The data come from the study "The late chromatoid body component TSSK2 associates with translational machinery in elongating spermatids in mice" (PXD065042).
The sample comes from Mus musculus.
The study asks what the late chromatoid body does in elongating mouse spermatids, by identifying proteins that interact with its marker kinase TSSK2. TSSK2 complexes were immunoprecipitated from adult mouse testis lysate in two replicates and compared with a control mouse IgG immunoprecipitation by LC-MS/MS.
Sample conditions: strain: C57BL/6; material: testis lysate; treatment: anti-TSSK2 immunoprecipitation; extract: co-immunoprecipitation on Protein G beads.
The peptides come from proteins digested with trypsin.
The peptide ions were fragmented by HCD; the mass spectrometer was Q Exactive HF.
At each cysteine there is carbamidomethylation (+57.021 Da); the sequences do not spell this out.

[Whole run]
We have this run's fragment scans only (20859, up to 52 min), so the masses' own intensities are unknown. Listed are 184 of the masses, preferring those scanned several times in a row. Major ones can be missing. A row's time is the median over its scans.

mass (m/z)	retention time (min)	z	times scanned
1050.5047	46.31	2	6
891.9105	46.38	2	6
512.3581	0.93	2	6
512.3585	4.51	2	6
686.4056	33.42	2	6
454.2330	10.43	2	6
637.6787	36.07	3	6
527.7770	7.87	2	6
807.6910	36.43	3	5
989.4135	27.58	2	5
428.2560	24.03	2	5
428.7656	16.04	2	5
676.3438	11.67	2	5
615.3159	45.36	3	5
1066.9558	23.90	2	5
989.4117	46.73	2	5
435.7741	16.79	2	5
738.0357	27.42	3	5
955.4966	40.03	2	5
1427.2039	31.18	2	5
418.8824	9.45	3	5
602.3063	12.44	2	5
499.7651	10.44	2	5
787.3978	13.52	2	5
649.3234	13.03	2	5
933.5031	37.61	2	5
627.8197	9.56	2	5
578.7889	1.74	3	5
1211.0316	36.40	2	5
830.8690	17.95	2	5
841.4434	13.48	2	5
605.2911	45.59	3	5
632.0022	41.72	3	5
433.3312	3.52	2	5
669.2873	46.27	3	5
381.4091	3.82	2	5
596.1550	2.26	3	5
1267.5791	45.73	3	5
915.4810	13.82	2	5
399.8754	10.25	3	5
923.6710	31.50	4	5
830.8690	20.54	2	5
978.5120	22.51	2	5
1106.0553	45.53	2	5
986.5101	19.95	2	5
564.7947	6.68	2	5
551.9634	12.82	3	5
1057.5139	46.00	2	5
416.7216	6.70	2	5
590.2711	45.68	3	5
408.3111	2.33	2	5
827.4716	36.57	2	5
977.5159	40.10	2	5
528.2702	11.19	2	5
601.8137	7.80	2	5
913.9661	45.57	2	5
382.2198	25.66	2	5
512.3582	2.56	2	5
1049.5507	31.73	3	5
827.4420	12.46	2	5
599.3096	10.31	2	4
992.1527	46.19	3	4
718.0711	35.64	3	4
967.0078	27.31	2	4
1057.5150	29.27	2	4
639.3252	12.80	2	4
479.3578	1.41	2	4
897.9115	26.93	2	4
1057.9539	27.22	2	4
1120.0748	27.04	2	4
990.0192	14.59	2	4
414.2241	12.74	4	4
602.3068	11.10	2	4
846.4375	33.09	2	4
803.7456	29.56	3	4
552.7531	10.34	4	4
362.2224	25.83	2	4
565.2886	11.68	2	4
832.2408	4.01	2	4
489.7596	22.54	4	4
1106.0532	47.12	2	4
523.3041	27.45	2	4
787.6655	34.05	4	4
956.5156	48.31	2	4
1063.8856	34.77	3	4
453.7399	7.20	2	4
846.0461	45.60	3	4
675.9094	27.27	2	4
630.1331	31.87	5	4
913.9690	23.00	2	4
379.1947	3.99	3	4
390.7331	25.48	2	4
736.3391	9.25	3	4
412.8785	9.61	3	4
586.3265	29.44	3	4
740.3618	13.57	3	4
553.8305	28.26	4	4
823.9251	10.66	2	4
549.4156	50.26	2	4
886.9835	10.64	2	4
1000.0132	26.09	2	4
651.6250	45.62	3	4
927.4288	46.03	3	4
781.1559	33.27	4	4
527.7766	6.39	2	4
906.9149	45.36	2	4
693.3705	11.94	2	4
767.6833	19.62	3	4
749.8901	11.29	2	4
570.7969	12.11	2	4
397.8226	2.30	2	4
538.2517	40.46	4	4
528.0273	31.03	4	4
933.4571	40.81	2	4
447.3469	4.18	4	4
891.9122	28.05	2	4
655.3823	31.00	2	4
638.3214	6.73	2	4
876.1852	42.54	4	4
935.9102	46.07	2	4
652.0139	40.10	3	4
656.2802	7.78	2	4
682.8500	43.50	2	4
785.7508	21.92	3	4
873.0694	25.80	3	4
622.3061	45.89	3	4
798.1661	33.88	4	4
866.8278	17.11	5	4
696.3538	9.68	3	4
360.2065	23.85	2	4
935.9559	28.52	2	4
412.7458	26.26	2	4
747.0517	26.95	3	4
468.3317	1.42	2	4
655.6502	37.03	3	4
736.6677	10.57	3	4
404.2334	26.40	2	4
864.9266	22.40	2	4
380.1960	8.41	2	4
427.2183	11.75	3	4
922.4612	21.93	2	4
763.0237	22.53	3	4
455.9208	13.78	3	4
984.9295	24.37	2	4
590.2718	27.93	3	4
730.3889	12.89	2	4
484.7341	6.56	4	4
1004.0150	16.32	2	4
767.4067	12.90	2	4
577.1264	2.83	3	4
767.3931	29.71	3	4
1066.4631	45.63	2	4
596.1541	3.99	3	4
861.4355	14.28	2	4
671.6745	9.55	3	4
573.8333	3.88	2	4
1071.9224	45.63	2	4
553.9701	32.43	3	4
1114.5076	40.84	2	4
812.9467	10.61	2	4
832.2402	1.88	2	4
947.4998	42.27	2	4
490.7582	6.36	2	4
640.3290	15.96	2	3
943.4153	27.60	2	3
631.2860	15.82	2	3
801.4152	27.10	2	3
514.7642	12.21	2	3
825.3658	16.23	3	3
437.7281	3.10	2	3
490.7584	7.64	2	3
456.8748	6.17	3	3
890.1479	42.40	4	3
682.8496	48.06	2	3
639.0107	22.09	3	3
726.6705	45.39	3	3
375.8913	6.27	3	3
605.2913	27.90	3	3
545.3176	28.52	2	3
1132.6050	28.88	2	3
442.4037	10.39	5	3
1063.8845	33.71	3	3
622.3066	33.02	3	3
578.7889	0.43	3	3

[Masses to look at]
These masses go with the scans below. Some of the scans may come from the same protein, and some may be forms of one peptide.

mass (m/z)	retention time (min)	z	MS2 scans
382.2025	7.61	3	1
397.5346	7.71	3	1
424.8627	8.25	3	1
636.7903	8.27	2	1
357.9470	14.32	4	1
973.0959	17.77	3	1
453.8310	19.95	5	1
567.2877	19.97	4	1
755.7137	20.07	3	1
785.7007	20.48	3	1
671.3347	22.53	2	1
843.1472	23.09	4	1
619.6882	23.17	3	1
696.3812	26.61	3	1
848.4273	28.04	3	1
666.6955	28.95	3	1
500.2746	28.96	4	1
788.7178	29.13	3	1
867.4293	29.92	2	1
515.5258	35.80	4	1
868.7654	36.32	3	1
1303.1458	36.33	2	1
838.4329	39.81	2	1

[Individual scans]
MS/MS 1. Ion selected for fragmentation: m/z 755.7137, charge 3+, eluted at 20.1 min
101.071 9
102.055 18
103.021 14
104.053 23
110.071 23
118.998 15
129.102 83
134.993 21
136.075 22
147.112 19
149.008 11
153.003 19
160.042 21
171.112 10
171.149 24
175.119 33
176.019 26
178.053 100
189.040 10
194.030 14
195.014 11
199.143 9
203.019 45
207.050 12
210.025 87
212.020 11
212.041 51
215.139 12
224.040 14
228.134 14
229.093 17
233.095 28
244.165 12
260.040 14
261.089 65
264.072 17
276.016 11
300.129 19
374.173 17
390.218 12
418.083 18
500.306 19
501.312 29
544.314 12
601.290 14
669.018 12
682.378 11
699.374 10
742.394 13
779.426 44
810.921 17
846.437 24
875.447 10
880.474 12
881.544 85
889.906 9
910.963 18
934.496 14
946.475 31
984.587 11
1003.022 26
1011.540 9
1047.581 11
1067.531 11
Top candidate: MELAEAHSARDELLHQMKR
Confidence: 99%
Annotated peaks:
101.071 9 imm(Q)
102.055 18 imm(E)
103.021 14 ?
104.053 23 imm(M)
110.071 23 imm(H)
118.998 15 ?
129.102 83 ?
134.993 21 ?
136.075 22 ?
147.112 19 ?
149.008 11 ?
153.003 19 ?
160.042 21 ?
171.112 10 ?
171.149 24 ?
175.119 33 y1
176.019 26 ?
178.053 100 ?
189.040 10 ?
194.030 14 ?
195.014 11 ?
199.143 9 ?
203.019 45 ?
207.050 12 ?
210.025 87 ?
212.020 11 ?
212.041 51 ?
215.139 12 ?
224.040 14 ?
228.134 14 ?
229.093 17 ?
233.095 28 a2
244.165 12 ?
260.040 14 ?
261.089 65 b2
264.072 17 ?
276.016 11 ?
300.129 19 ?
374.173 17 b3
390.218 12 ?
418.083 18 ?
500.306 19 ?
501.312 29 ?
544.314 12 ?
601.290 14 ?
669.018 12 y17+++
682.378 11 ?
699.374 10 y5
742.394 13 y12++
779.426 44 ?
810.921 17 y13++
846.437 24 y14++
875.447 10 ?
880.474 12 ?
881.544 85 ?
889.906 9 ?
910.963 18 y15++
934.496 14 ?
946.475 31 y16++
984.587 11 ?
1003.022 26 y17++
1011.540 9 ?
1047.581 11 ?
1067.531 11 y18++

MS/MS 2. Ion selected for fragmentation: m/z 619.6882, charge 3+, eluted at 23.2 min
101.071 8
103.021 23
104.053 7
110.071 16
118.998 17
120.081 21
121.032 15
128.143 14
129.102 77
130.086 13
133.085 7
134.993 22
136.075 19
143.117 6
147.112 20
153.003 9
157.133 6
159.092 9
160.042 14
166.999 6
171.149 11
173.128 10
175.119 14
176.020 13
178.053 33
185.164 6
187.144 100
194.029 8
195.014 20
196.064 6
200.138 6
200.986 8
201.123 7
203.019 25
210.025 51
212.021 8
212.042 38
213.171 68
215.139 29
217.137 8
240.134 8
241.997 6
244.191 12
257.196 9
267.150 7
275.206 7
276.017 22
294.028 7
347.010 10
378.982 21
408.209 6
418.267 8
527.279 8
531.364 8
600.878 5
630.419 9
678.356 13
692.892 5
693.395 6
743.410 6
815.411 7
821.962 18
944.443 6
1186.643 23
Top candidate: TLAEKKPDTGWVITGLK
Confidence: 90%
Annotated peaks:
101.071 8 ?
103.021 23 ?
104.053 7 ?
110.071 16 ?
118.998 17 ?
120.081 21 ?
121.032 15 ?
128.143 14 ?
129.102 77 y1-H2O
130.086 13 y1-NH3
133.085 7 ?
134.993 22 ?
136.075 19 ?
143.117 6 ?
147.112 20 y1
153.003 9 ?
157.133 6 ?
159.092 9 imm(W)
160.042 14 ?
166.999 6 ?
171.149 11 ?
173.128 10 ?
175.119 14 ?
176.020 13 ?
178.053 33 ?
185.164 6 ?
187.144 100 a2
194.029 8 ?
195.014 20 ?
196.064 6 ?
200.138 6 ?
200.986 8 ?
201.123 7 y4-NH3++
203.019 25 ?
210.025 51 ?
212.021 8 ?
212.042 38 ?
213.171 68 ?
215.139 29 b2
217.137 8 ?
240.134 8 ?
241.997 6 ?
244.191 12 ?
257.196 9 ?
267.150 7 ?
275.206 7 ?
276.017 22 ?
294.028 7 ?
347.010 10 ?
378.982 21 ?
408.209 6 ?
418.267 8 y4
527.279 8 ?
531.364 8 ?
600.878 5 ?
630.419 9 y6
678.356 13 ?
692.892 5 ?
693.395 6 ?
743.410 6 ?
815.411 7 ?
821.962 18 y15++
944.443 6 ?
1186.643 23 y11

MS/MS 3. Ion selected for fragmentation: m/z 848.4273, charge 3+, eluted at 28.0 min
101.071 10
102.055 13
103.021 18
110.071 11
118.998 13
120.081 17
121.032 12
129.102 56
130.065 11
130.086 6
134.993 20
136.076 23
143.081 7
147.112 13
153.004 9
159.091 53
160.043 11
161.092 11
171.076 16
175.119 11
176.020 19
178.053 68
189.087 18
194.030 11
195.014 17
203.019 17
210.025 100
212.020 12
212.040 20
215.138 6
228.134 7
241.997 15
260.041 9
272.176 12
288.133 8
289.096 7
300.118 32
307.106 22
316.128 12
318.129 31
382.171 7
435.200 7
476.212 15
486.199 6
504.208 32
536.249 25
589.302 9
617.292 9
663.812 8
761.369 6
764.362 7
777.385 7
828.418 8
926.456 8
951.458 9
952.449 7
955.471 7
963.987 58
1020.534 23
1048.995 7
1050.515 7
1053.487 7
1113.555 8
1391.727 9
Top candidate: TSEWIGTIVEQHREILDTKCQ
Confidence: 90%
Annotated peaks:
101.071 10 imm(Q)
102.055 13 imm(E)
103.021 18 ?
110.071 11 imm(H)
118.998 13 ?
120.081 17 ?
121.032 12 ?
129.102 56 ?
130.065 11 ?
130.086 6 ?
134.993 20 ?
136.076 23 ?
143.081 7 ?
147.112 13 ?
153.004 9 ?
159.091 53 imm(W)
160.043 11 ?
161.092 11 a2
171.076 16 b2-H2O
175.119 11 ?
176.020 19 ?
178.053 68 ?
189.087 18 b2
194.030 11 ?
195.014 17 ?
203.019 17 ?
210.025 100 ?
212.020 12 ?
212.040 20 ?
215.138 6 ?
228.134 7 ?
241.997 15 ?
260.041 9 ?
272.176 12 ?
288.133 8 ?
289.096 7 y2-H2O
300.118 32 b3-H2O
307.106 22 y2
316.128 12 ?
318.129 31 b3
382.171 7 ?
435.200 7 y3
476.212 15 a4
486.199 6 b4-H2O
504.208 32 b4
536.249 25 y4
589.302 9 ?
617.292 9 b5
663.812 8 ?
761.369 6 ?
764.362 7 y6
777.385 7 ?
828.418 8 y13++
926.456 8 ?
951.458 9 ?
952.449 7 ?
955.471 7 y16-NH3++
963.987 58 y16++
1020.534 23 y17++
1048.995 7 ?
1050.515 7 ?
1053.487 7 ?
1113.555 8 y18++
1391.727 9 ?

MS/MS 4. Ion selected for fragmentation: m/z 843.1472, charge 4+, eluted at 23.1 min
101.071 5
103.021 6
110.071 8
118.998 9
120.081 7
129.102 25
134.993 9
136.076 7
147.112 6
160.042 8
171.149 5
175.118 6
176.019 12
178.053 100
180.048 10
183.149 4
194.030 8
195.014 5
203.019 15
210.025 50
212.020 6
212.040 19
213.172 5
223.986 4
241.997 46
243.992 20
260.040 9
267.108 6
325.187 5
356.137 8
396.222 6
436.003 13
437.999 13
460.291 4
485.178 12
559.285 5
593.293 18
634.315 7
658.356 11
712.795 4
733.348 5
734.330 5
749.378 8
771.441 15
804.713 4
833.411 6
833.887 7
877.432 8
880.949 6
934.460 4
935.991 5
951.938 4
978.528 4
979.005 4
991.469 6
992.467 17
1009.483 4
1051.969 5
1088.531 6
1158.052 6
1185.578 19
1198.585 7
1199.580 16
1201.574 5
Top candidate: SDDGSFHIRDSHLFNTGTDFKDGASSDSVVR
Confidence: 60%
Annotated peaks:
101.071 5 ?
103.021 6 ?
110.071 8 imm(H)
118.998 9 ?
120.081 7 imm(F)
129.102 25 ?
134.993 9 ?
136.076 7 ?
147.112 6 ?
160.042 8 ?
171.149 5 ?
175.118 6 y1
176.019 12 ?
178.053 100 ?
180.048 10 ?
183.149 4 ?
194.030 8 ?
195.014 5 ?
203.019 15 ?
210.025 50 ?
212.020 6 ?
212.040 19 ?
213.172 5 ?
223.986 4 ?
241.997 46 ?
243.992 20 ?
260.040 9 ?
267.108 6 ?
325.187 5 ?
356.137 8 ?
396.222 6 ?
436.003 13 ?
437.999 13 ?
460.291 4 y4
485.178 12 ?
559.285 5 ?
593.293 18 ?
634.315 7 y12++
658.356 11 ?
712.795 4 ?
733.348 5 y14-H2O++
734.330 5 b13++
749.378 8 y7
771.441 15 ?
804.713 4 ?
833.411 6 ?
833.887 7 ?
877.432 8 y9
880.949 6 ?
934.460 4 ?
935.991 5 ?
951.938 4 y18++
978.528 4 ?
979.005 4 ?
991.469 6 ?
992.467 17 y10
1009.483 4 ?
1051.969 5 b19++
1088.531 6 ?
1158.052 6 ?
1185.578 19 ?
1198.585 7 ?
1199.580 16 ?
1201.574 5 ?

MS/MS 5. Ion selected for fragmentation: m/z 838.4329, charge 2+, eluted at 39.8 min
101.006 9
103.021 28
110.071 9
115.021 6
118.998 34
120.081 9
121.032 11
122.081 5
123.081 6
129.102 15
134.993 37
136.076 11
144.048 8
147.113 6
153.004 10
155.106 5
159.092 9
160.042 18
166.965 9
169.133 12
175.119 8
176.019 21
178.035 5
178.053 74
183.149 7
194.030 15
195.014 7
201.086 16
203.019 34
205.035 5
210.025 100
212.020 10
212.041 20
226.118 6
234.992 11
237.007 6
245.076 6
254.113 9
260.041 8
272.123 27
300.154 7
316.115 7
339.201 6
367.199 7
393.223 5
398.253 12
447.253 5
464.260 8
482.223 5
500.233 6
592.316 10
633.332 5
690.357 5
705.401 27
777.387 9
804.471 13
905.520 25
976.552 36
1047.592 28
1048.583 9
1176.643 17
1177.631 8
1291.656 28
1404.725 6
Top candidate: EAALDEAATVLQAAFR
Confidence: 99%
Annotated peaks:
101.006 9 ?
103.021 28 ?
110.071 9 ?
115.021 6 ?
118.998 34 ?
120.081 9 imm(F)
121.032 11 ?
122.081 5 ?
123.081 6 ?
129.102 15 ?
134.993 37 ?
136.076 11 ?
144.048 8 ?
147.113 6 ?
153.004 10 ?
155.106 5 ?
159.092 9 ?
160.042 18 ?
166.965 9 ?
169.133 12 ?
175.119 8 y1
176.019 21 ?
178.035 5 ?
178.053 74 ?
183.149 7 ?
194.030 15 ?
195.014 7 ?
201.086 16 b2
203.019 34 ?
205.035 5 ?
210.025 100 ?
212.020 10 ?
212.041 20 ?
226.118 6 ?
234.992 11 ?
237.007 6 ?
245.076 6 ?
254.113 9 b3-H2O
260.041 8 ?
272.123 27 b3
300.154 7 internal ALD
316.115 7 internal DEA
339.201 6 ?
367.199 7 b4-H2O
393.223 5 y3
398.253 12 ?
447.253 5 ?
464.260 8 y4
482.223 5 b5-H2O
500.233 6 b5
592.316 10 y5
633.332 5 ?
690.357 5 ?
705.401 27 y6
777.387 9 ?
804.471 13 y7
905.520 25 y8
976.552 36 y9
1047.592 28 y10
1048.583 9 ?
1176.643 17 y11
1177.631 8 ?
1291.656 28 y12
1404.725 6 ?

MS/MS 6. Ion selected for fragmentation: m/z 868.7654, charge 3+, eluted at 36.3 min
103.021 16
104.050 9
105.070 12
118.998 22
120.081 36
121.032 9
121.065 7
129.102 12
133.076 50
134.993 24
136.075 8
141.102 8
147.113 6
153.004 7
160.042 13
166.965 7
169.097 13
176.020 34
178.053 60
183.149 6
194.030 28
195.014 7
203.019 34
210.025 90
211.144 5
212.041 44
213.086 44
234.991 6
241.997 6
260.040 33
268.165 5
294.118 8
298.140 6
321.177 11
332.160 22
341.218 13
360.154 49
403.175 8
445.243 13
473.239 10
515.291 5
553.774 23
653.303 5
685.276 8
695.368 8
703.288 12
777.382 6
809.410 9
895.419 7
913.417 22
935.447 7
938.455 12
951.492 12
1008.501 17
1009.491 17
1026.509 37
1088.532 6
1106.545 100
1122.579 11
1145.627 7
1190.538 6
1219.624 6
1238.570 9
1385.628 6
Top candidate: SPASESGSPLLPDFLPAENGGFLSSK
Confidence: 90%
Annotated peaks:
103.021 16 ?
104.050 9 ?
105.070 12 ?
118.998 22 ?
120.081 36 imm(F)
121.032 9 ?
121.065 7 ?
129.102 12 y1-H2O
133.076 50 ?
134.993 24 ?
136.075 8 ?
141.102 8 ?
147.113 6 y1
153.004 7 ?
160.042 13 ?
166.965 7 ?
169.097 13 ?
176.020 34 ?
178.053 60 ?
183.149 6 ?
194.030 28 ?
195.014 7 ?
203.019 34 ?
210.025 90 ?
211.144 5 ?
212.041 44 ?
213.086 44 ?
234.991 6 ?
241.997 6 ?
260.040 33 ?
268.165 5 ?
294.118 8 ?
298.140 6 internal PAE
321.177 11 y3
332.160 22 ?
341.218 13 ?
360.154 49 internal PDF
403.175 8 ?
445.243 13 ?
473.239 10 internal LPDF
515.291 5 ?
553.774 23 y11++
653.303 5 ?
685.276 8 b8-H2O
695.368 8 y7
703.288 12 b8
777.382 6 ?
809.410 9 y8
895.419 7 b10-H2O
913.417 22 b10
935.447 7 ?
938.455 12 y9
951.492 12 y18++
1008.501 17 b11-H2O
1009.491 17 y10
1026.509 37 b11
1088.532 6 y11-H2O
1106.545 100 y11
1122.579 11 ?
1145.627 7 ?
1190.538 6 ?
1219.624 6 y12
1238.570 9 b13
1385.628 6 ?

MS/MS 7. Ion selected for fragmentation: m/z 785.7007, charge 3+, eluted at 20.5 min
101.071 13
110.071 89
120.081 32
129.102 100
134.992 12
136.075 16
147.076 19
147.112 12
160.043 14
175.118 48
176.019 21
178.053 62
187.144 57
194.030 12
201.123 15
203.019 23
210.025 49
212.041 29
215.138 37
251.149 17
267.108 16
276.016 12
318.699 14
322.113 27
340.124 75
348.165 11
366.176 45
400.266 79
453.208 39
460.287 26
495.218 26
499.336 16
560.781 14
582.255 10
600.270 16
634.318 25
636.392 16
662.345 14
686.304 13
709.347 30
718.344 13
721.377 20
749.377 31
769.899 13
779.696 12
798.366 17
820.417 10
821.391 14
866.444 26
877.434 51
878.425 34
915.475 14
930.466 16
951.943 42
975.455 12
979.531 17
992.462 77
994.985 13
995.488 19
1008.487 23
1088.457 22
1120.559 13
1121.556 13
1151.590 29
Top candidate: DSHLFNTGTDFKDGASSDSVVR
Confidence: 99%
Annotated peaks:
101.071 13 ?
110.071 89 imm(H)
120.081 32 imm(F)
129.102 100 ?
134.992 12 ?
136.075 16 ?
147.076 19 ?
147.112 12 ?
160.043 14 ?
175.118 48 y1
176.019 21 ?
178.053 62 ?
187.144 57 ?
194.030 12 ?
201.123 15 ?
203.019 23 ?
210.025 49 ?
212.041 29 ?
215.138 37 ?
251.149 17 internal HL
267.108 16 ?
276.016 12 ?
318.699 14 ?
322.113 27 b3-H2O
340.124 75 b3
348.165 11 ?
366.176 45 ?
400.266 79 ?
453.208 39 b4
460.287 26 y4
495.218 26 ?
499.336 16 ?
560.781 14 y11++
582.255 10 ?
600.270 16 b5
634.318 25 y12++
636.392 16 ?
662.345 14 y6
686.304 13 ?
709.347 30 ?
718.344 13 y20+++
721.377 20 ?
749.377 31 y7
769.899 13 ?
779.696 12 p-H2O+++
798.366 17 ?
820.417 10 y8
821.391 14 y16++
866.444 26 ?
877.434 51 y9
878.425 34 ?
915.475 14 ?
930.466 16 ?
951.943 42 y18++
975.455 12 ?
979.531 17 ?
992.462 77 y10
994.985 13 ?
995.488 19 ?
1008.487 23 y19++
1088.457 22 b10
1120.559 13 y11
1121.556 13 y11 iso1
1151.590 29 ?

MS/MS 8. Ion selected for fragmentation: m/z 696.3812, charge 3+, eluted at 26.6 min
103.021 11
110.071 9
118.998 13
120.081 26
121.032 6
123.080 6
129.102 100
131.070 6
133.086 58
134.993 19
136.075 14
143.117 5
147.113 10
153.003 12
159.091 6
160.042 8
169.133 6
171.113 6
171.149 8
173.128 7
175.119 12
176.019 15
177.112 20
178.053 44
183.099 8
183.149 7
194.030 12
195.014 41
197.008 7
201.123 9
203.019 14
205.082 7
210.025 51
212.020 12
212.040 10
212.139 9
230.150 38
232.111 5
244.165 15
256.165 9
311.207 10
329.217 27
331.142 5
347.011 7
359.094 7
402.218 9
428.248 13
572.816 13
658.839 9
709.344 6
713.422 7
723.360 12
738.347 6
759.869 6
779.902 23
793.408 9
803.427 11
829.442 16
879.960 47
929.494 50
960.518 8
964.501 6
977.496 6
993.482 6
Top candidate: TKVTVLEGDILDAQCLRR
Confidence: 99%
Annotated peaks:
103.021 11 ?
110.071 9 ?
118.998 13 ?
120.081 26 ?
121.032 6 ?
123.080 6 ?
129.102 100 ?
131.070 6 ?
133.086 58 ?
134.993 19 ?
136.075 14 ?
143.117 5 ?
147.113 10 ?
153.003 12 ?
159.091 6 ?
160.042 8 ?
169.133 6 ?
171.113 6 ?
171.149 8 ?
173.128 7 ?
175.119 12 y1
176.019 15 ?
177.112 20 ?
178.053 44 ?
183.099 8 ?
183.149 7 ?
194.030 12 ?
195.014 41 ?
197.008 7 ?
201.123 9 ?
203.019 14 ?
205.082 7 ?
210.025 51 ?
212.020 12 ?
212.040 10 ?
212.139 9 b2-H2O
230.150 38 b2
232.111 5 ?
244.165 15 ?
256.165 9 b5-H2O++
311.207 10 b3-H2O
329.217 27 b3
331.142 5 ?
347.011 7 ?
359.094 7 ?
402.218 9 y6++
428.248 13 ?
572.816 13 y9++
658.839 9 y11++
709.344 6 ?
713.422 7 ?
723.360 12 y12++
738.347 6 ?
759.869 6 ?
779.902 23 y13++
793.408 9 ?
803.427 11 y6
829.442 16 y14++
879.960 47 y15++
929.494 50 y16++
960.518 8 ?
964.501 6 ?
977.496 6 ?
993.482 6 ?

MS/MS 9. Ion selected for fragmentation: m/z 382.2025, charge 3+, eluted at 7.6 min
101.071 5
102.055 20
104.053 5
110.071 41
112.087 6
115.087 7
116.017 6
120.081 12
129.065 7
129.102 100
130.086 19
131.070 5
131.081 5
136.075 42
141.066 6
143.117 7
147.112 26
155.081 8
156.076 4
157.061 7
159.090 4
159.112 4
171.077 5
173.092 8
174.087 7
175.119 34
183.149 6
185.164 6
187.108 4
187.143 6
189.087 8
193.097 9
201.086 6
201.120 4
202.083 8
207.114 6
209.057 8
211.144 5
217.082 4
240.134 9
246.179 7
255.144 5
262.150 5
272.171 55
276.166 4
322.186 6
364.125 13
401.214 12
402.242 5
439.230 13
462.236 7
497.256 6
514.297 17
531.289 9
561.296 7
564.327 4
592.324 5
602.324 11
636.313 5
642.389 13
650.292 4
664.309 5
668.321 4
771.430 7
Top candidate: NSATEKIEPR
Confidence: 99%
Annotated peaks:
101.071 5 ?
102.055 20 imm(E)
104.053 5 ?
110.071 41 ?
112.087 6 imm(R-NH3)
115.087 7 ?
116.017 6 ?
120.081 12 ?
129.065 7 ?
129.102 100 ?
130.086 19 ?
131.070 5 ?
131.081 5 ?
136.075 42 ?
141.066 6 ?
143.117 7 ?
147.112 26 ?
155.081 8 ?
156.076 4 ?
157.061 7 ?
159.090 4 ?
159.112 4 ?
171.077 5 ?
173.092 8 ?
174.087 7 a2
175.119 34 y1
183.149 6 ?
185.164 6 ?
187.108 4 ?
187.143 6 ?
189.087 8 ?
193.097 9 ?
201.086 6 ?
201.120 4 ?
202.083 8 b2
207.114 6 ?
209.057 8 ?
211.144 5 ?
217.082 4 ?
240.134 9 ?
246.179 7 ?
255.144 5 y2-NH3
262.150 5 ?
272.171 55 y2
276.166 4 ?
322.186 6 ?
364.125 13 ?
401.214 12 y3
402.242 5 ?
439.230 13 ?
462.236 7 ?
497.256 6 ?
514.297 17 y4
531.289 9 ?
561.296 7 ?
564.327 4 ?
592.324 5 ?
602.324 11 ?
636.313 5 ?
642.389 13 y5
650.292 4 ?
664.309 5 ?
668.321 4 ?
771.430 7 y6

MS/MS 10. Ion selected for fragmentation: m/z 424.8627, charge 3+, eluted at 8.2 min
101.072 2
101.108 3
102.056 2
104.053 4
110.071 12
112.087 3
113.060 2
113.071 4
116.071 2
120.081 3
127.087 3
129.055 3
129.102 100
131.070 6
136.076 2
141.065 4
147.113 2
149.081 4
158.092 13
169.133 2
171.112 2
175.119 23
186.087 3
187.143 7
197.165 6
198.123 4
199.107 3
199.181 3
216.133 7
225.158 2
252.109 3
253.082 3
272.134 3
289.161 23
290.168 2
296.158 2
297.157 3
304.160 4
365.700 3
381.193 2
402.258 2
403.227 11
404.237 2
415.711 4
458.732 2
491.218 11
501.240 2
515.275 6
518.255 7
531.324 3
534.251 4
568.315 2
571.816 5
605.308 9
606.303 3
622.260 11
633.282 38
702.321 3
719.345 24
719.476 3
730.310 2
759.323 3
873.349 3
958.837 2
Top candidate: NATLNHMSDNR
Confidence: 99%
Annotated peaks:
101.072 2 ?
101.108 3 ?
102.056 2 ?
104.053 4 imm(M)
110.071 12 imm(H)
112.087 3 imm(R-NH3)
113.060 2 ?
113.071 4 ?
116.071 2 ?
120.081 3 ?
127.087 3 ?
129.055 3 ?
129.102 100 ?
131.070 6 ?
136.076 2 ?
141.065 4 ?
147.113 2 ?
149.081 4 ?
158.092 13 a2
169.133 2 ?
171.112 2 ?
175.119 23 y1
186.087 3 b2
187.143 7 ?
197.165 6 ?
198.123 4 ?
199.107 3 ?
199.181 3 ?
216.133 7 ?
225.158 2 ?
252.109 3 ?
253.082 3 ?
272.134 3 y2-NH3
289.161 23 y2
290.168 2 ?
296.158 2 ?
297.157 3 ?
304.160 4 ?
365.700 3 ?
381.193 2 ?
402.258 2 ?
403.227 11 ?
404.237 2 ?
415.711 4 ?
458.732 2 ?
491.218 11 y4
501.240 2 ?
515.275 6 ?
518.255 7 ?
531.324 3 ?
534.251 4 ?
568.315 2 ?
571.816 5 ?
605.308 9 ?
606.303 3 ?
622.260 11 y5
633.282 38 ?
702.321 3 ?
719.345 24 ?
719.476 3 ?
730.310 2 ?
759.323 3 y6
873.349 3 y7
958.837 2 ?

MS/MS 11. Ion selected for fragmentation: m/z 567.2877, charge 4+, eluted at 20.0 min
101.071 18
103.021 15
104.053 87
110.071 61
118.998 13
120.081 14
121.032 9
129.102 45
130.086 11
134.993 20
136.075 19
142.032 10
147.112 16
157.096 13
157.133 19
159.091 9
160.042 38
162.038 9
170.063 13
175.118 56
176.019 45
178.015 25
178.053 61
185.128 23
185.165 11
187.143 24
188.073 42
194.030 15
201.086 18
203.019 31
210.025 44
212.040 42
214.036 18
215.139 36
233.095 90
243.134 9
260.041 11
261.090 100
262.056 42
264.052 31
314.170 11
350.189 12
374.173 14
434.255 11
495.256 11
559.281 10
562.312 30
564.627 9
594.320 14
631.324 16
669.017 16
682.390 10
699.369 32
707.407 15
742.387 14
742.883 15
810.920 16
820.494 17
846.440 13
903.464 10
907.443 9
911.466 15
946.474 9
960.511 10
Top candidate: MELAEAHSARDELLHQMKR selected as M+1
Confidence: 99%
Annotated peaks:
101.071 18 imm(Q)
103.021 15 ?
104.053 87 imm(M)
110.071 61 imm(H)
118.998 13 ?
120.081 14 ?
121.032 9 ?
129.102 45 ?
130.086 11 ?
134.993 20 ?
136.075 19 ?
142.032 10 ?
147.112 16 ?
157.096 13 ?
157.133 19 ?
159.091 9 ?
160.042 38 ?
162.038 9 ?
170.063 13 ?
175.118 56 y1
176.019 45 ?
178.015 25 ?
178.053 61 ?
185.128 23 ?
185.165 11 ?
187.143 24 ?
188.073 42 ?
194.030 15 ?
201.086 18 ?
203.019 31 ?
210.025 44 ?
212.040 42 ?
214.036 18 ?
215.139 36 ?
233.095 90 a2
243.134 9 ?
260.041 11 ?
261.090 100 b2
262.056 42 ?
264.052 31 ?
314.170 11 internal ELA
350.189 12 y5++
374.173 14 b3
434.255 11 y3
495.256 11 ?
559.281 10 ?
562.312 30 y4
564.627 9 y14+++
594.320 14 ?
631.324 16 y16+++
669.017 16 y17+++
682.390 10 ?
699.369 32 y5
707.407 15 ?
742.387 14 y12++
742.883 15 y12++ iso1
810.920 16 y13++
820.494 17 ?
846.440 13 y14++
903.464 10 ?
907.443 9 b16-H2O++
911.466 15 ?
946.474 9 y16++
960.511 10 ?

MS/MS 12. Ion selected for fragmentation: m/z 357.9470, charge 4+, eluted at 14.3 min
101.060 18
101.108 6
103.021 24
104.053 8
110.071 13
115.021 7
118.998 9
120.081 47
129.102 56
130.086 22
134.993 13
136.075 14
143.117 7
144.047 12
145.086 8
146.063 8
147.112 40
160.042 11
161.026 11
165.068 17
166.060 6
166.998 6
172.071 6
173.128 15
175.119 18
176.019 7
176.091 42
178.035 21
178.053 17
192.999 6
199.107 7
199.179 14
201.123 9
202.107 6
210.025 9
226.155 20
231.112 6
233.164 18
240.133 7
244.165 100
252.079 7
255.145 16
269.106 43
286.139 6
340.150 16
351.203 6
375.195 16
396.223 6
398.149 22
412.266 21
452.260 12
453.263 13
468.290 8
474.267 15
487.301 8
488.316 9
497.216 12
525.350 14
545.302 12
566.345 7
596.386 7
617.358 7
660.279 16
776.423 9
Top candidate: MHEVYKGNIIPK
Confidence: 99%
Annotated peaks:
101.060 18 ?
101.108 6 imm(K)
103.021 24 ?
104.053 8 imm(M)
110.071 13 imm(H)
115.021 7 ?
118.998 9 ?
120.081 47 ?
129.102 56 y1-H2O
130.086 22 y1-NH3
134.993 13 ?
136.075 14 imm(Y)
143.117 7 ?
144.047 12 ?
145.086 8 ?
146.063 8 ?
147.112 40 y1
160.042 11 ?
161.026 11 ?
165.068 17 ?
166.060 6 ?
166.998 6 ?
172.071 6 ?
173.128 15 ?
175.119 18 ?
176.019 7 ?
176.091 42 ?
178.035 21 ?
178.053 17 ?
192.999 6 ?
199.107 7 ?
199.179 14 ?
201.123 9 ?
202.107 6 ?
210.025 9 ?
226.155 20 y2-H2O
231.112 6 ?
233.164 18 ?
240.133 7 ?
244.165 100 y2
252.079 7 ?
255.145 16 ?
269.106 43 b2
286.139 6 ?
340.150 16 ?
351.203 6 ?
375.195 16 ?
396.223 6 ?
398.149 22 b3
412.266 21 ?
452.260 12 ?
453.263 13 ?
468.290 8 ?
474.267 15 ?
487.301 8 ?
488.316 9 ?
497.216 12 b4
525.350 14 ?
545.302 12 ?
566.345 7 ?
596.386 7 ?
617.358 7 ?
660.279 16 b5
776.423 9 ?

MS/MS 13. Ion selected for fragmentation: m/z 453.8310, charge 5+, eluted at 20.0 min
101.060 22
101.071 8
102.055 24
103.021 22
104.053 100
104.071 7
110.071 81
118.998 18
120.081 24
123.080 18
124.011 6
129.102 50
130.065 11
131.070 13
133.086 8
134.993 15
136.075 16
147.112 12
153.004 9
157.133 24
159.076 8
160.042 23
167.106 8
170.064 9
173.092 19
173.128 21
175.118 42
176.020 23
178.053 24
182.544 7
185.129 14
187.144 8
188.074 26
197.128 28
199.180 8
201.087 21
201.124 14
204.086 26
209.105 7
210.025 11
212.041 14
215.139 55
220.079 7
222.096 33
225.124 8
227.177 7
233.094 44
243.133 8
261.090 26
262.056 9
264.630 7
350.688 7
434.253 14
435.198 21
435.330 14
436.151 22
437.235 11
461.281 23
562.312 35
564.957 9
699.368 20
The same neutral mass as scan 1, in a different charge state and at about the same time. The peaks in common include that scan's b2, y1 and y5.
Top candidate: MELAEAHSARDELLHQMKR
Confidence: 90%
Annotated peaks:
101.060 22 ?
101.071 8 imm(Q)
102.055 24 imm(E)
103.021 22 ?
104.053 100 imm(M)
104.071 7 ?
110.071 81 imm(H)
118.998 18 ?
120.081 24 ?
123.080 18 ?
124.011 6 ?
129.102 50 ?
130.065 11 ?
131.070 13 ?
133.086 8 ?
134.993 15 ?
136.075 16 ?
147.112 12 ?
153.004 9 ?
157.133 24 ?
159.076 8 ?
160.042 23 ?
167.106 8 ?
170.064 9 ?
173.092 19 ?
173.128 21 ?
175.118 42 y1
176.020 23 ?
178.053 24 ?
182.544 7 ?
185.129 14 ?
187.144 8 ?
188.074 26 ?
197.128 28 ?
199.180 8 ?
201.087 21 ?
201.124 14 ?
204.086 26 ?
209.105 7 ?
210.025 11 ?
212.041 14 ?
215.139 55 ?
220.079 7 ?
222.096 33 ?
225.124 8 ?
227.177 7 ?
233.094 44 a2
243.133 8 ?
261.090 26 b2
262.056 9 ?
264.630 7 ?
350.688 7 ?
434.253 14 y3
435.198 21 b8++
435.330 14 ?
436.151 22 ?
437.235 11 ?
461.281 23 ?
562.312 35 y4
564.957 9 ?
699.368 20 y5

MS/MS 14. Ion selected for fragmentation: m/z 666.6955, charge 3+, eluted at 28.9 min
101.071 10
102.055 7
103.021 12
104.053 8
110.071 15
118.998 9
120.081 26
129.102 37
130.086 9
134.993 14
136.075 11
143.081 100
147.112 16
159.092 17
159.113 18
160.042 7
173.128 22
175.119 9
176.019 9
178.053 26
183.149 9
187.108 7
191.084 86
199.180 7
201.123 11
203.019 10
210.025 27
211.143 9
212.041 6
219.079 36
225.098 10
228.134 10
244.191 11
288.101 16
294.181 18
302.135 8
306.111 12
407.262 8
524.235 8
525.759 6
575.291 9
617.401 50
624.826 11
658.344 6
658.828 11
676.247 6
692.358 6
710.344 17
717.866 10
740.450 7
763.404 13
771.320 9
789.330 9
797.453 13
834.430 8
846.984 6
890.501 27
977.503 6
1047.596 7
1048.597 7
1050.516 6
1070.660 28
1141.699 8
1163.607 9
Top candidate: SMSVDLSHAPLKDPLLFK
Confidence: 99%
Annotated peaks:
101.071 10 ?
102.055 7 ?
103.021 12 ?
104.053 8 imm(M)
110.071 15 imm(H)
118.998 9 ?
120.081 26 imm(F)
129.102 37 y1-H2O
130.086 9 y1-NH3
134.993 14 ?
136.075 11 ?
143.081 100 ?
147.112 16 y1
159.092 17 ?
159.113 18 ?
160.042 7 ?
173.128 22 ?
175.119 9 ?
176.019 9 ?
178.053 26 ?
183.149 9 ?
187.108 7 ?
191.084 86 a2
199.180 7 ?
201.123 11 ?
203.019 10 ?
210.025 27 ?
211.143 9 ?
212.041 6 ?
219.079 36 b2
225.098 10 ?
228.134 10 ?
244.191 11 ?
288.101 16 b3-H2O
294.181 18 y2
302.135 8 internal SVD
306.111 12 b3
407.262 8 y3
524.235 8 ?
525.759 6 ?
575.291 9 ?
617.401 50 y5
624.826 11 b12-H2O++
658.344 6 ?
658.828 11 ?
676.247 6 ?
692.358 6 ?
710.344 17 ?
717.866 10 ?
740.450 7 ?
763.404 13 ?
771.320 9 ?
789.330 9 ?
797.453 13 y14++
834.430 8 ?
846.984 6 y15++
890.501 27 y16++
977.503 6 ?
1047.596 7 ?
1048.597 7 ?
1050.516 6 ?
1070.660 28 y9
1141.699 8 y10
1163.607 9 ?

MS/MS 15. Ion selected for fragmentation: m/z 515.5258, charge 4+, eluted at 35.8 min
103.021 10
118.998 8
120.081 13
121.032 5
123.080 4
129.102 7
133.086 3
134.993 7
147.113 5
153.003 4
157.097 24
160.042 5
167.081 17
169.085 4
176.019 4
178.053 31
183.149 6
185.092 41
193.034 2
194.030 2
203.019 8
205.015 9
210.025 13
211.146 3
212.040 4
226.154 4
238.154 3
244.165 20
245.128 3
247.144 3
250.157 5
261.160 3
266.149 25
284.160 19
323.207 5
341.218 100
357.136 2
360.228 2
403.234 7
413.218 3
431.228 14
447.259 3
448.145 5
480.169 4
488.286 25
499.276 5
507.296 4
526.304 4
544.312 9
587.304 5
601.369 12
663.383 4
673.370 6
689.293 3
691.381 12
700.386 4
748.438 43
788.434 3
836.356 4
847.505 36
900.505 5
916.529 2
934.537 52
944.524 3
Top candidate: KMDEQGFLPISLIAGFHR
Confidence: 90%
Annotated peaks:
103.021 10 ?
118.998 8 ?
120.081 13 imm(F)
121.032 5 ?
123.080 4 ?
129.102 7 ?
133.086 3 ?
134.993 7 ?
147.113 5 ?
153.003 4 ?
157.097 24 ?
160.042 5 ?
167.081 17 ?
169.085 4 ?
176.019 4 ?
178.053 31 ?
183.149 6 ?
185.092 41 ?
193.034 2 ?
194.030 2 ?
203.019 8 ?
205.015 9 ?
210.025 13 ?
211.146 3 ?
212.040 4 ?
226.154 4 ?
238.154 3 ?
244.165 20 ?
245.128 3 ?
247.144 3 ?
250.157 5 ?
261.160 3 ?
266.149 25 ?
284.160 19 ?
323.207 5 ?
341.218 100 ?
357.136 2 ?
360.228 2 ?
403.234 7 ?
413.218 3 ?
431.228 14 ?
447.259 3 ?
448.145 5 ?
480.169 4 ?
488.286 25 ?
499.276 5 ?
507.296 4 y9++
526.304 4 ?
544.312 9 ?
587.304 5 y5
601.369 12 ?
663.383 4 ?
673.370 6 ?
689.293 3 b6
691.381 12 ?
700.386 4 y6
748.438 43 ?
788.434 3 ?
836.356 4 b7
847.505 36 ?
900.505 5 y8
916.529 2 ?
934.537 52 ?
944.524 3 ?

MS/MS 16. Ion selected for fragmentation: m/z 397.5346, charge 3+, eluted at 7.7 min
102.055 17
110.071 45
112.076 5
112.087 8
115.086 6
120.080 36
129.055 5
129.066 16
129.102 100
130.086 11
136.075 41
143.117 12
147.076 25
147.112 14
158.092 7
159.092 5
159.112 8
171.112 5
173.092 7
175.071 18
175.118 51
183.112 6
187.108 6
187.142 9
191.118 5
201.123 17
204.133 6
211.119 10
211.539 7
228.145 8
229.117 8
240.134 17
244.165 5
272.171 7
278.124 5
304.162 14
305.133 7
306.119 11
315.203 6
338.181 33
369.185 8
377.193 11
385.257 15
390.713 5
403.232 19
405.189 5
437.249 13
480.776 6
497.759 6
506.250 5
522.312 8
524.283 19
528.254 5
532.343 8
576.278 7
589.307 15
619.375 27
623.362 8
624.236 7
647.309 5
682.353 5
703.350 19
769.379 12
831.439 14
Top candidate: QGHVSGTSVYR
Confidence: 99%
Annotated peaks:
102.055 17 ?
110.071 45 imm(H)
112.076 5 ?
112.087 8 imm(R-NH3)
115.086 6 ?
120.080 36 ?
129.055 5 ?
129.066 16 ?
129.102 100 ?
130.086 11 ?
136.075 41 imm(Y)
143.117 12 ?
147.076 25 ?
147.112 14 ?
158.092 7 a2
159.092 5 ?
159.112 8 ?
171.112 5 ?
173.092 7 ?
175.071 18 ?
175.118 51 y1
183.112 6 ?
187.108 6 ?
187.142 9 ?
191.118 5 ?
201.123 17 ?
204.133 6 ?
211.119 10 ?
211.539 7 ?
228.145 8 ?
229.117 8 ?
240.134 17 ?
244.165 5 ?
272.171 7 ?
278.124 5 ?
304.162 14 y5-H2O++
305.133 7 b3-H2O
306.119 11 b3-NH3
315.203 6 ?
338.181 33 y2
369.185 8 ?
377.193 11 ?
385.257 15 ?
390.713 5 ?
403.232 19 ?
405.189 5 b4-NH3
437.249 13 y3
480.776 6 ?
497.759 6 ?
506.250 5 ?
522.312 8 ?
524.283 19 y4
528.254 5 ?
532.343 8 ?
576.278 7 ?
589.307 15 ?
619.375 27 ?
623.362 8 ?
624.236 7 ?
647.309 5 ?
682.353 5 y6
703.350 19 ?
769.379 12 y7
831.439 14 ?

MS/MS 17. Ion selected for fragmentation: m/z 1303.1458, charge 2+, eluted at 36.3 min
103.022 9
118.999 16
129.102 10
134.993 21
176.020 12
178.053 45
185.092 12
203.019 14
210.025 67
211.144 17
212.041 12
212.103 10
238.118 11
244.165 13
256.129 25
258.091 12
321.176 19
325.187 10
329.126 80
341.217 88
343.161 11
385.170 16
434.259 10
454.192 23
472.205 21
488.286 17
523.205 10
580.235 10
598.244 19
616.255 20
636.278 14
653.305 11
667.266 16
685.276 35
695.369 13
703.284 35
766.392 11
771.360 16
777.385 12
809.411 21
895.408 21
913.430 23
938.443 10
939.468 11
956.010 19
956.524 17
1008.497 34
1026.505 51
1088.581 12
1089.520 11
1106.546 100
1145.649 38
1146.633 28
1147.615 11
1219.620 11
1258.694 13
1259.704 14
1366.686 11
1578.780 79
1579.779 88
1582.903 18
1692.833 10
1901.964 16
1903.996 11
Top candidate: SPASESGSPLLPDFLPAENGGFLSSK selected as M+1
Confidence: 99%
Annotated peaks:
103.022 9 ?
118.999 16 ?
129.102 10 y1-H2O
134.993 21 ?
176.020 12 ?
178.053 45 ?
185.092 12 b2
203.019 14 ?
210.025 67 ?
211.144 17 internal PL
212.041 12 ?
212.103 10 ?
238.118 11 b3-H2O
244.165 13 ?
256.129 25 b3
258.091 12 ?
321.176 19 y3
325.187 10 ?
329.126 80 ?
341.217 88 ?
343.161 11 b4
385.170 16 internal PASE
434.259 10 y4
454.192 23 b5-H2O
472.205 21 b5
488.286 17 ?
523.205 10 ?
580.235 10 ?
598.244 19 b7-H2O
616.255 20 b7
636.278 14 ?
653.305 11 ?
667.266 16 ?
685.276 35 b8-H2O
695.369 13 y7
703.284 35 b8
766.392 11 ?
771.360 16 ?
777.385 12 ?
809.411 21 y8
895.408 21 b10-H2O
913.430 23 b10
938.443 10 y9
939.468 11 ?
956.010 19 ?
956.524 17 ?
1008.497 34 b11-H2O
1026.505 51 b11
1088.581 12 ?
1089.520 11 y11-NH3
1106.546 100 y11
1145.649 38 ?
1146.633 28 ?
1147.615 11 ?
1219.620 11 y12
1258.694 13 ?
1259.704 14 ?
1366.686 11 y13
1578.780 79 y15
1579.779 88 y15 iso1
1582.903 18 ?
1692.833 10 ?
1901.964 16 y18
1903.996 11 ?

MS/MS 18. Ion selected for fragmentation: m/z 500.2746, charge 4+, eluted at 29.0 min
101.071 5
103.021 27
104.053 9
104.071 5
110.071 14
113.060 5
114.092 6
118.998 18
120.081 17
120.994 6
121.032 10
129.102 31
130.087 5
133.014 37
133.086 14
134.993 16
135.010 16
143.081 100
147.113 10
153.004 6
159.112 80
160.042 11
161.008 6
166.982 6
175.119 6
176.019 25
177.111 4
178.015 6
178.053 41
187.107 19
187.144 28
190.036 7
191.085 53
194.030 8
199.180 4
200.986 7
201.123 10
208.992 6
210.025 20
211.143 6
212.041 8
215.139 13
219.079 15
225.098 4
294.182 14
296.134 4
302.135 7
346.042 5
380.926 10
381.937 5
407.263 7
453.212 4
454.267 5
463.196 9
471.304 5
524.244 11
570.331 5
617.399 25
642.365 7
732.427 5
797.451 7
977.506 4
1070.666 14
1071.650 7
Same neutral mass as scan 14, at another charge and at about the same time. The peaks in common include that scan's b2, y1, y2, y3, y5, y9 and y14++.
Top candidate: SMSVDLSHAPLKDPLLFK
Confidence: 90%
Annotated peaks:
101.071 5 ?
103.021 27 ?
104.053 9 imm(M)
104.071 5 ?
110.071 14 imm(H)
113.060 5 ?
114.092 6 ?
118.998 18 ?
120.081 17 imm(F)
120.994 6 ?
121.032 10 ?
129.102 31 y1-H2O
130.087 5 y1-NH3
133.014 37 ?
133.086 14 ?
134.993 16 ?
135.010 16 ?
143.081 100 ?
147.113 10 y1
153.004 6 ?
159.112 80 ?
160.042 11 ?
161.008 6 ?
166.982 6 ?
175.119 6 ?
176.019 25 ?
177.111 4 ?
178.015 6 ?
178.053 41 ?
187.107 19 ?
187.144 28 ?
190.036 7 ?
191.085 53 a2
194.030 8 ?
199.180 4 ?
200.986 7 ?
201.123 10 ?
208.992 6 ?
210.025 20 ?
211.143 6 ?
212.041 8 ?
215.139 13 ?
219.079 15 b2
225.098 4 ?
294.182 14 y2
296.134 4 internal SHA
302.135 7 internal SVD
346.042 5 ?
380.926 10 ?
381.937 5 ?
407.263 7 y3
453.212 4 ?
454.267 5 internal PLKD
463.196 9 ?
471.304 5 ?
524.244 11 ?
570.331 5 ?
617.399 25 y5
642.365 7 ?
732.427 5 y6
797.451 7 y14++
977.506 4 ?
1070.666 14 y9
1071.650 7 ?

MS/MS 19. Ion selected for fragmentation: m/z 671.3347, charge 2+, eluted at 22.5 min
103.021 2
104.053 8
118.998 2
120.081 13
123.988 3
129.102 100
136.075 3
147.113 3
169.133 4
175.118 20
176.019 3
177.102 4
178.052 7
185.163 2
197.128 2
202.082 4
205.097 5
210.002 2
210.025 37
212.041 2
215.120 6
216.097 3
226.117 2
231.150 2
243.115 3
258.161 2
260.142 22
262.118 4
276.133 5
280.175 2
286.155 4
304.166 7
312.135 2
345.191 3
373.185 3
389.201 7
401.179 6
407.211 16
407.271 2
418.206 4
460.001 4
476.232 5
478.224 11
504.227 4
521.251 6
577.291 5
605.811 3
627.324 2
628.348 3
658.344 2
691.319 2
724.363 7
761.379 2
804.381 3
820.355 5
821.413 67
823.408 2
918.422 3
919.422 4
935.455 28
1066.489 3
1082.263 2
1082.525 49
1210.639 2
Top candidate: MKFNPFVTSDR
Confidence: 99%
Annotated peaks:
103.021 2 ?
104.053 8 imm(M)
118.998 2 ?
120.081 13 imm(F)
123.988 3 ?
129.102 100 ?
136.075 3 ?
147.113 3 ?
169.133 4 ?
175.118 20 y1
176.019 3 ?
177.102 4 ?
178.052 7 ?
185.163 2 ?
197.128 2 ?
202.082 4 ?
205.097 5 ?
210.002 2 ?
210.025 37 ?
212.041 2 ?
215.120 6 ?
216.097 3 ?
226.117 2 ?
231.150 2 ?
243.115 3 b2-NH3
258.161 2 ?
260.142 22 b2
262.118 4 internal FN
276.133 5 ?
280.175 2 ?
286.155 4 ?
304.166 7 ?
312.135 2 ?
345.191 3 ?
373.185 3 ?
389.201 7 b3-H2O
401.179 6 ?
407.211 16 b3
407.271 2 ?
418.206 4 ?
460.001 4 ?
476.232 5 ?
478.224 11 y4
504.227 4 b4-NH3
521.251 6 b4
577.291 5 y5
605.811 3 y10++
627.324 2 ?
628.348 3 ?
658.344 2 ?
691.319 2 ?
724.363 7 y6
761.379 2 ?
804.381 3 y7-NH3
820.355 5 ?
821.413 67 y7
823.408 2 ?
918.422 3 y8-NH3
919.422 4 ?
935.455 28 y8
1066.489 3 ?
1082.263 2 ?
1082.525 49 y9
1210.639 2 ?

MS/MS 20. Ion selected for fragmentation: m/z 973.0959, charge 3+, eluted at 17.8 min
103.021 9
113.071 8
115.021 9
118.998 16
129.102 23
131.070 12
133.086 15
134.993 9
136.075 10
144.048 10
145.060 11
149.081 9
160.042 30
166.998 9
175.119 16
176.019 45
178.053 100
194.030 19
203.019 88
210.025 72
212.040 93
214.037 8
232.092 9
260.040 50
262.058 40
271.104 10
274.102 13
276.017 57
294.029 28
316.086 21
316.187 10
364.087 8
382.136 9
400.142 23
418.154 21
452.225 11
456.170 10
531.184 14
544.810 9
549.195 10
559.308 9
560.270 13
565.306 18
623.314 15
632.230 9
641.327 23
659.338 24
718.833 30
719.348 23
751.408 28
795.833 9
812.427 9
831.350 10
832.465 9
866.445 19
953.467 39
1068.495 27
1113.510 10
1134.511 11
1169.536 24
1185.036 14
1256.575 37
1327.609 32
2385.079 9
Top candidate: SGSGEMTSEGSHTKDVASTDSDSVLNYR
Confidence: 99%
Annotated peaks:
103.021 9 ?
113.071 8 ?
115.021 9 ?
118.998 16 ?
129.102 23 ?
131.070 12 ?
133.086 15 ?
134.993 9 ?
136.075 10 imm(Y)
144.048 10 ?
145.060 11 b2
149.081 9 ?
160.042 30 ?
166.998 9 ?
175.119 16 y1
176.019 45 ?
178.053 100 ?
194.030 19 ?
203.019 88 ?
210.025 72 ?
212.040 93 ?
214.037 8 ?
232.092 9 b3
260.040 50 ?
262.058 40 ?
271.104 10 b4-H2O
274.102 13 internal SGE
276.017 57 ?
294.029 28 ?
316.086 21 ?
316.187 10 ?
364.087 8 ?
382.136 9 ?
400.142 23 b5-H2O
418.154 21 b5
452.225 11 y3
456.170 10 ?
531.184 14 b6-H2O
544.810 9 ?
549.195 10 b6
559.308 9 ?
560.270 13 ?
565.306 18 y4
623.314 15 ?
632.230 9 b7-H2O
641.327 23 ?
659.338 24 ?
718.833 30 ?
719.348 23 ?
751.408 28 y6
795.833 9 b16++
812.427 9 ?
831.350 10 b17++
832.465 9 ?
866.445 19 y7
953.467 39 y8
1068.495 27 y9
1113.510 10 ?
1134.511 11 y21++
1169.536 24 y10
1185.036 14 y22++
1256.575 37 y11
1327.609 32 y12
2385.079 9 ?

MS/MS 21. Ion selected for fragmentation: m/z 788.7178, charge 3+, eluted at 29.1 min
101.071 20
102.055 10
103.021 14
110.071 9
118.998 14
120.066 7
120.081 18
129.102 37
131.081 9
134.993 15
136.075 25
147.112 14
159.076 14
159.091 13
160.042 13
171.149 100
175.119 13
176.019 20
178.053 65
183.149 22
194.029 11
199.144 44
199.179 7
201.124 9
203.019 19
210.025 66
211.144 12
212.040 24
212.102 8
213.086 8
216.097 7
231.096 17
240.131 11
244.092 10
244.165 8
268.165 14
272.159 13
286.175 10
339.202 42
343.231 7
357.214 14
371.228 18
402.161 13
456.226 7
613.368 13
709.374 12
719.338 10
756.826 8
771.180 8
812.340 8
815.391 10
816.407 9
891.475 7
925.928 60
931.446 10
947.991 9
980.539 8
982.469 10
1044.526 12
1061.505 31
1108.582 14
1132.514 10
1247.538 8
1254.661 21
Top candidate: no confident match

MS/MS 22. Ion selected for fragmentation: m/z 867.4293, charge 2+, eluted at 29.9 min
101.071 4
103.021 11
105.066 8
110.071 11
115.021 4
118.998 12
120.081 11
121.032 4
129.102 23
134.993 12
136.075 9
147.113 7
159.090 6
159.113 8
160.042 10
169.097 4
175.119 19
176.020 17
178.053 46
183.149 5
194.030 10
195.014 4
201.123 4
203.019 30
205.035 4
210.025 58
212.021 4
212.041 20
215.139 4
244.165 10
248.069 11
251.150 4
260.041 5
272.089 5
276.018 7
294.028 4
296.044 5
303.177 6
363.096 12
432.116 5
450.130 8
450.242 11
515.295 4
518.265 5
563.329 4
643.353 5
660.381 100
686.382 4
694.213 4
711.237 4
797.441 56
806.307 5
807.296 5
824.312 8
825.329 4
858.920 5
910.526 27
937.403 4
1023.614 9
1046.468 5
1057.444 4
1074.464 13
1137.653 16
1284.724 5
Top candidate: SCDSFNLLHPIFQR
Confidence: 99%
Annotated peaks:
101.071 4 imm(Q)
103.021 11 ?
105.066 8 ?
110.071 11 imm(H)
115.021 4 ?
118.998 12 ?
120.081 11 imm(F)
121.032 4 ?
129.102 23 ?
134.993 12 ?
136.075 9 ?
147.113 7 ?
159.090 6 ?
159.113 8 ?
160.042 10 ?
169.097 4 ?
175.119 19 y1
176.020 17 ?
178.053 46 ?
183.149 5 ?
194.030 10 ?
195.014 4 ?
201.123 4 ?
203.019 30 ?
205.035 4 ?
210.025 58 ?
212.021 4 ?
212.041 20 ?
215.139 4 ?
244.165 10 ?
248.069 11 b2
251.150 4 internal LH
260.041 5 ?
272.089 5 ?
276.018 7 ?
294.028 4 ?
296.044 5 ?
303.177 6 y2
363.096 12 b3
432.116 5 b4-H2O
450.130 8 b4
450.242 11 y3
515.295 4 ?
518.265 5 ?
563.329 4 y4
643.353 5 y5-NH3
660.381 100 y5
686.382 4 y11++
694.213 4 b6-NH3
711.237 4 b6
797.441 56 y6
806.307 5 b7-H2O
807.296 5 b7-NH3
824.312 8 b7
825.329 4 ?
858.920 5 p-NH3++
910.526 27 y7
937.403 4 b8
1023.614 9 y8
1046.468 5 a9
1057.444 4 b9-NH3
1074.464 13 b9
1137.653 16 y9
1284.724 5 y10

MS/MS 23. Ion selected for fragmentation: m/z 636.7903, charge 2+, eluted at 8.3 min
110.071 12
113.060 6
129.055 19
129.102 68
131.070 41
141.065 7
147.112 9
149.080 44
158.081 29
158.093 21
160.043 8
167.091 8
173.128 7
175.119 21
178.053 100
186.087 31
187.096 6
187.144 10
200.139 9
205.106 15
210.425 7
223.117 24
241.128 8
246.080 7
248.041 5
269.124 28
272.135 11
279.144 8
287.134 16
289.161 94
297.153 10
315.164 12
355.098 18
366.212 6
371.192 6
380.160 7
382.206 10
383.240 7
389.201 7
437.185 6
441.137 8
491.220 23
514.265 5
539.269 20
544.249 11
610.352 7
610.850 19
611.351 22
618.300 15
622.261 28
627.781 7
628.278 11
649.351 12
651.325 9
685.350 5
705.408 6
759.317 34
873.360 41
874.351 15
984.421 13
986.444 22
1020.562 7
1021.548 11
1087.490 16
Same neutral mass as scan 10, in a different charge state and at about the same time. Recurring here: scan 10's b2, y1, y2, y4, y5, y6 and y7.
Top candidate: NATLNHMSDNR
Confidence: 99%
Annotated peaks:
110.071 12 imm(H)
113.060 6 ?
129.055 19 ?
129.102 68 ?
131.070 41 ?
141.065 7 ?
147.112 9 ?
149.080 44 ?
158.081 29 ?
158.093 21 a2
160.043 8 ?
167.091 8 ?
173.128 7 ?
175.119 21 y1
178.053 100 ?
186.087 31 b2
187.096 6 ?
187.144 10 ?
200.139 9 ?
205.106 15 ?
210.425 7 ?
223.117 24 ?
241.128 8 ?
246.080 7 ?
248.041 5 ?
269.124 28 b3-H2O
272.135 11 y2-NH3
279.144 8 ?
287.134 16 b3
289.161 94 y2
297.153 10 ?
315.164 12 ?
355.098 18 ?
366.212 6 ?
371.192 6 ?
380.160 7 y6++
382.206 10 b4-H2O
383.240 7 ?
389.201 7 ?
437.185 6 y7++
441.137 8 ?
491.220 23 y4
514.265 5 b5
539.269 20 ?
544.249 11 y9++
610.352 7 ?
610.850 19 ?
611.351 22 ?
618.300 15 ?
622.261 28 y5
627.781 7 p-H2O++
628.278 11 p-NH3++
649.351 12 ?
651.325 9 b6
685.350 5 ?
705.408 6 ?
759.317 34 y6
873.360 41 y7
874.351 15 ?
984.421 13 b9
986.444 22 y8
1020.562 7 ?
1021.548 11 ?
1087.490 16 y9

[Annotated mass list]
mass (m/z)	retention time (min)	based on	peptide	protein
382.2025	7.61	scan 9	NSATEKIEPR	Cog4
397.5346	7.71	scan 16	QGHVSGTSVYR	Iqce (or a close relative)
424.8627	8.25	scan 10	NATLNHMSDNR	Bltp3b
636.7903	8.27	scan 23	NATLNHMSDNR	Bltp3b
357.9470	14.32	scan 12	MHEVYKGNIIPK	Bltp3b
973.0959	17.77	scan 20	SGSGEMTSEGSHTKDVASTDSDSVLNYR	Bltp3b
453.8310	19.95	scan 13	MELAEAHSARDELLHQMKR	Bltp3b
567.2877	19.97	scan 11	MELAEAHSARDELLHQMKR selected as M+1	Bltp3b
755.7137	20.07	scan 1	MELAEAHSARDELLHQMKR	Bltp3b
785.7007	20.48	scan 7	DSHLFNTGTDFKDGASSDSVVR	Bltp3b
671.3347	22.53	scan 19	MKFNPFVTSDR	Rpl26
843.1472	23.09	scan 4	SDDGSFHIRDSHLFNTGTDFKDGASSDSVVR (uncertain)	Bltp3b, if the peptide is right
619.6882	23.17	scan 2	TLAEKKPDTGWVITGLK	Iqce (or a close relative)
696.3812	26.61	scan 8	TKVTVLEGDILDAQCLRR	Hsd3b1
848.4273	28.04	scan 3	TSEWIGTIVEQHREILDTKCQ	Hsd3b1
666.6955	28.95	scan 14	SMSVDLSHAPLKDPLLFK	Bltp3b
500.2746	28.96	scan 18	SMSVDLSHAPLKDPLLFK	Bltp3b
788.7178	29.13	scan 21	unknown	-
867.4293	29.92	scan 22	SCDSFNLLHPIFQR	Bltp3b
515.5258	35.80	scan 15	KMDEQGFLPISLIAGFHR	Larp1b
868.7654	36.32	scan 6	SPASESGSPLLPDFLPAENGGFLSSK	Bltp3b
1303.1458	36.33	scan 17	SPASESGSPLLPDFLPAENGGFLSSK selected as M+1	Bltp3b
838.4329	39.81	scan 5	EAALDEAATVLQAAFR	Iqce (or a close relative)

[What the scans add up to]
- Scans 1, 6, 7, 10, 11, 12, 13, 14, 17, 18, 20, 22 and 23: 8 peptides of Bridge-like lipid transfer protein family member 3B (Bltp3b, A2RSJ4). These scans cover residues 646-659, 668-679, 883-908, 921-949, 986-1013, 1359-1380 and 1436-1454 of its 1457 residues. Scan 4 may belong here too.
- Scans 2, 5 and 16: 3 peptides of Isoform 2 of IQ domain-containing protein E (Iqce, Q6PCQ0-2). These scans cover residues 86-96, 155-171 and 505-520 of its 761 residues. Each could also come from a close relative.
- Scans 3 and 8: 2 peptides of 3 beta-hydroxysteroid dehydrogenase/Delta 5-->4-isomerase type 1 (Hsd3b1, P24815). These scans cover residues 54-71 and 353-373 of its 373 residues.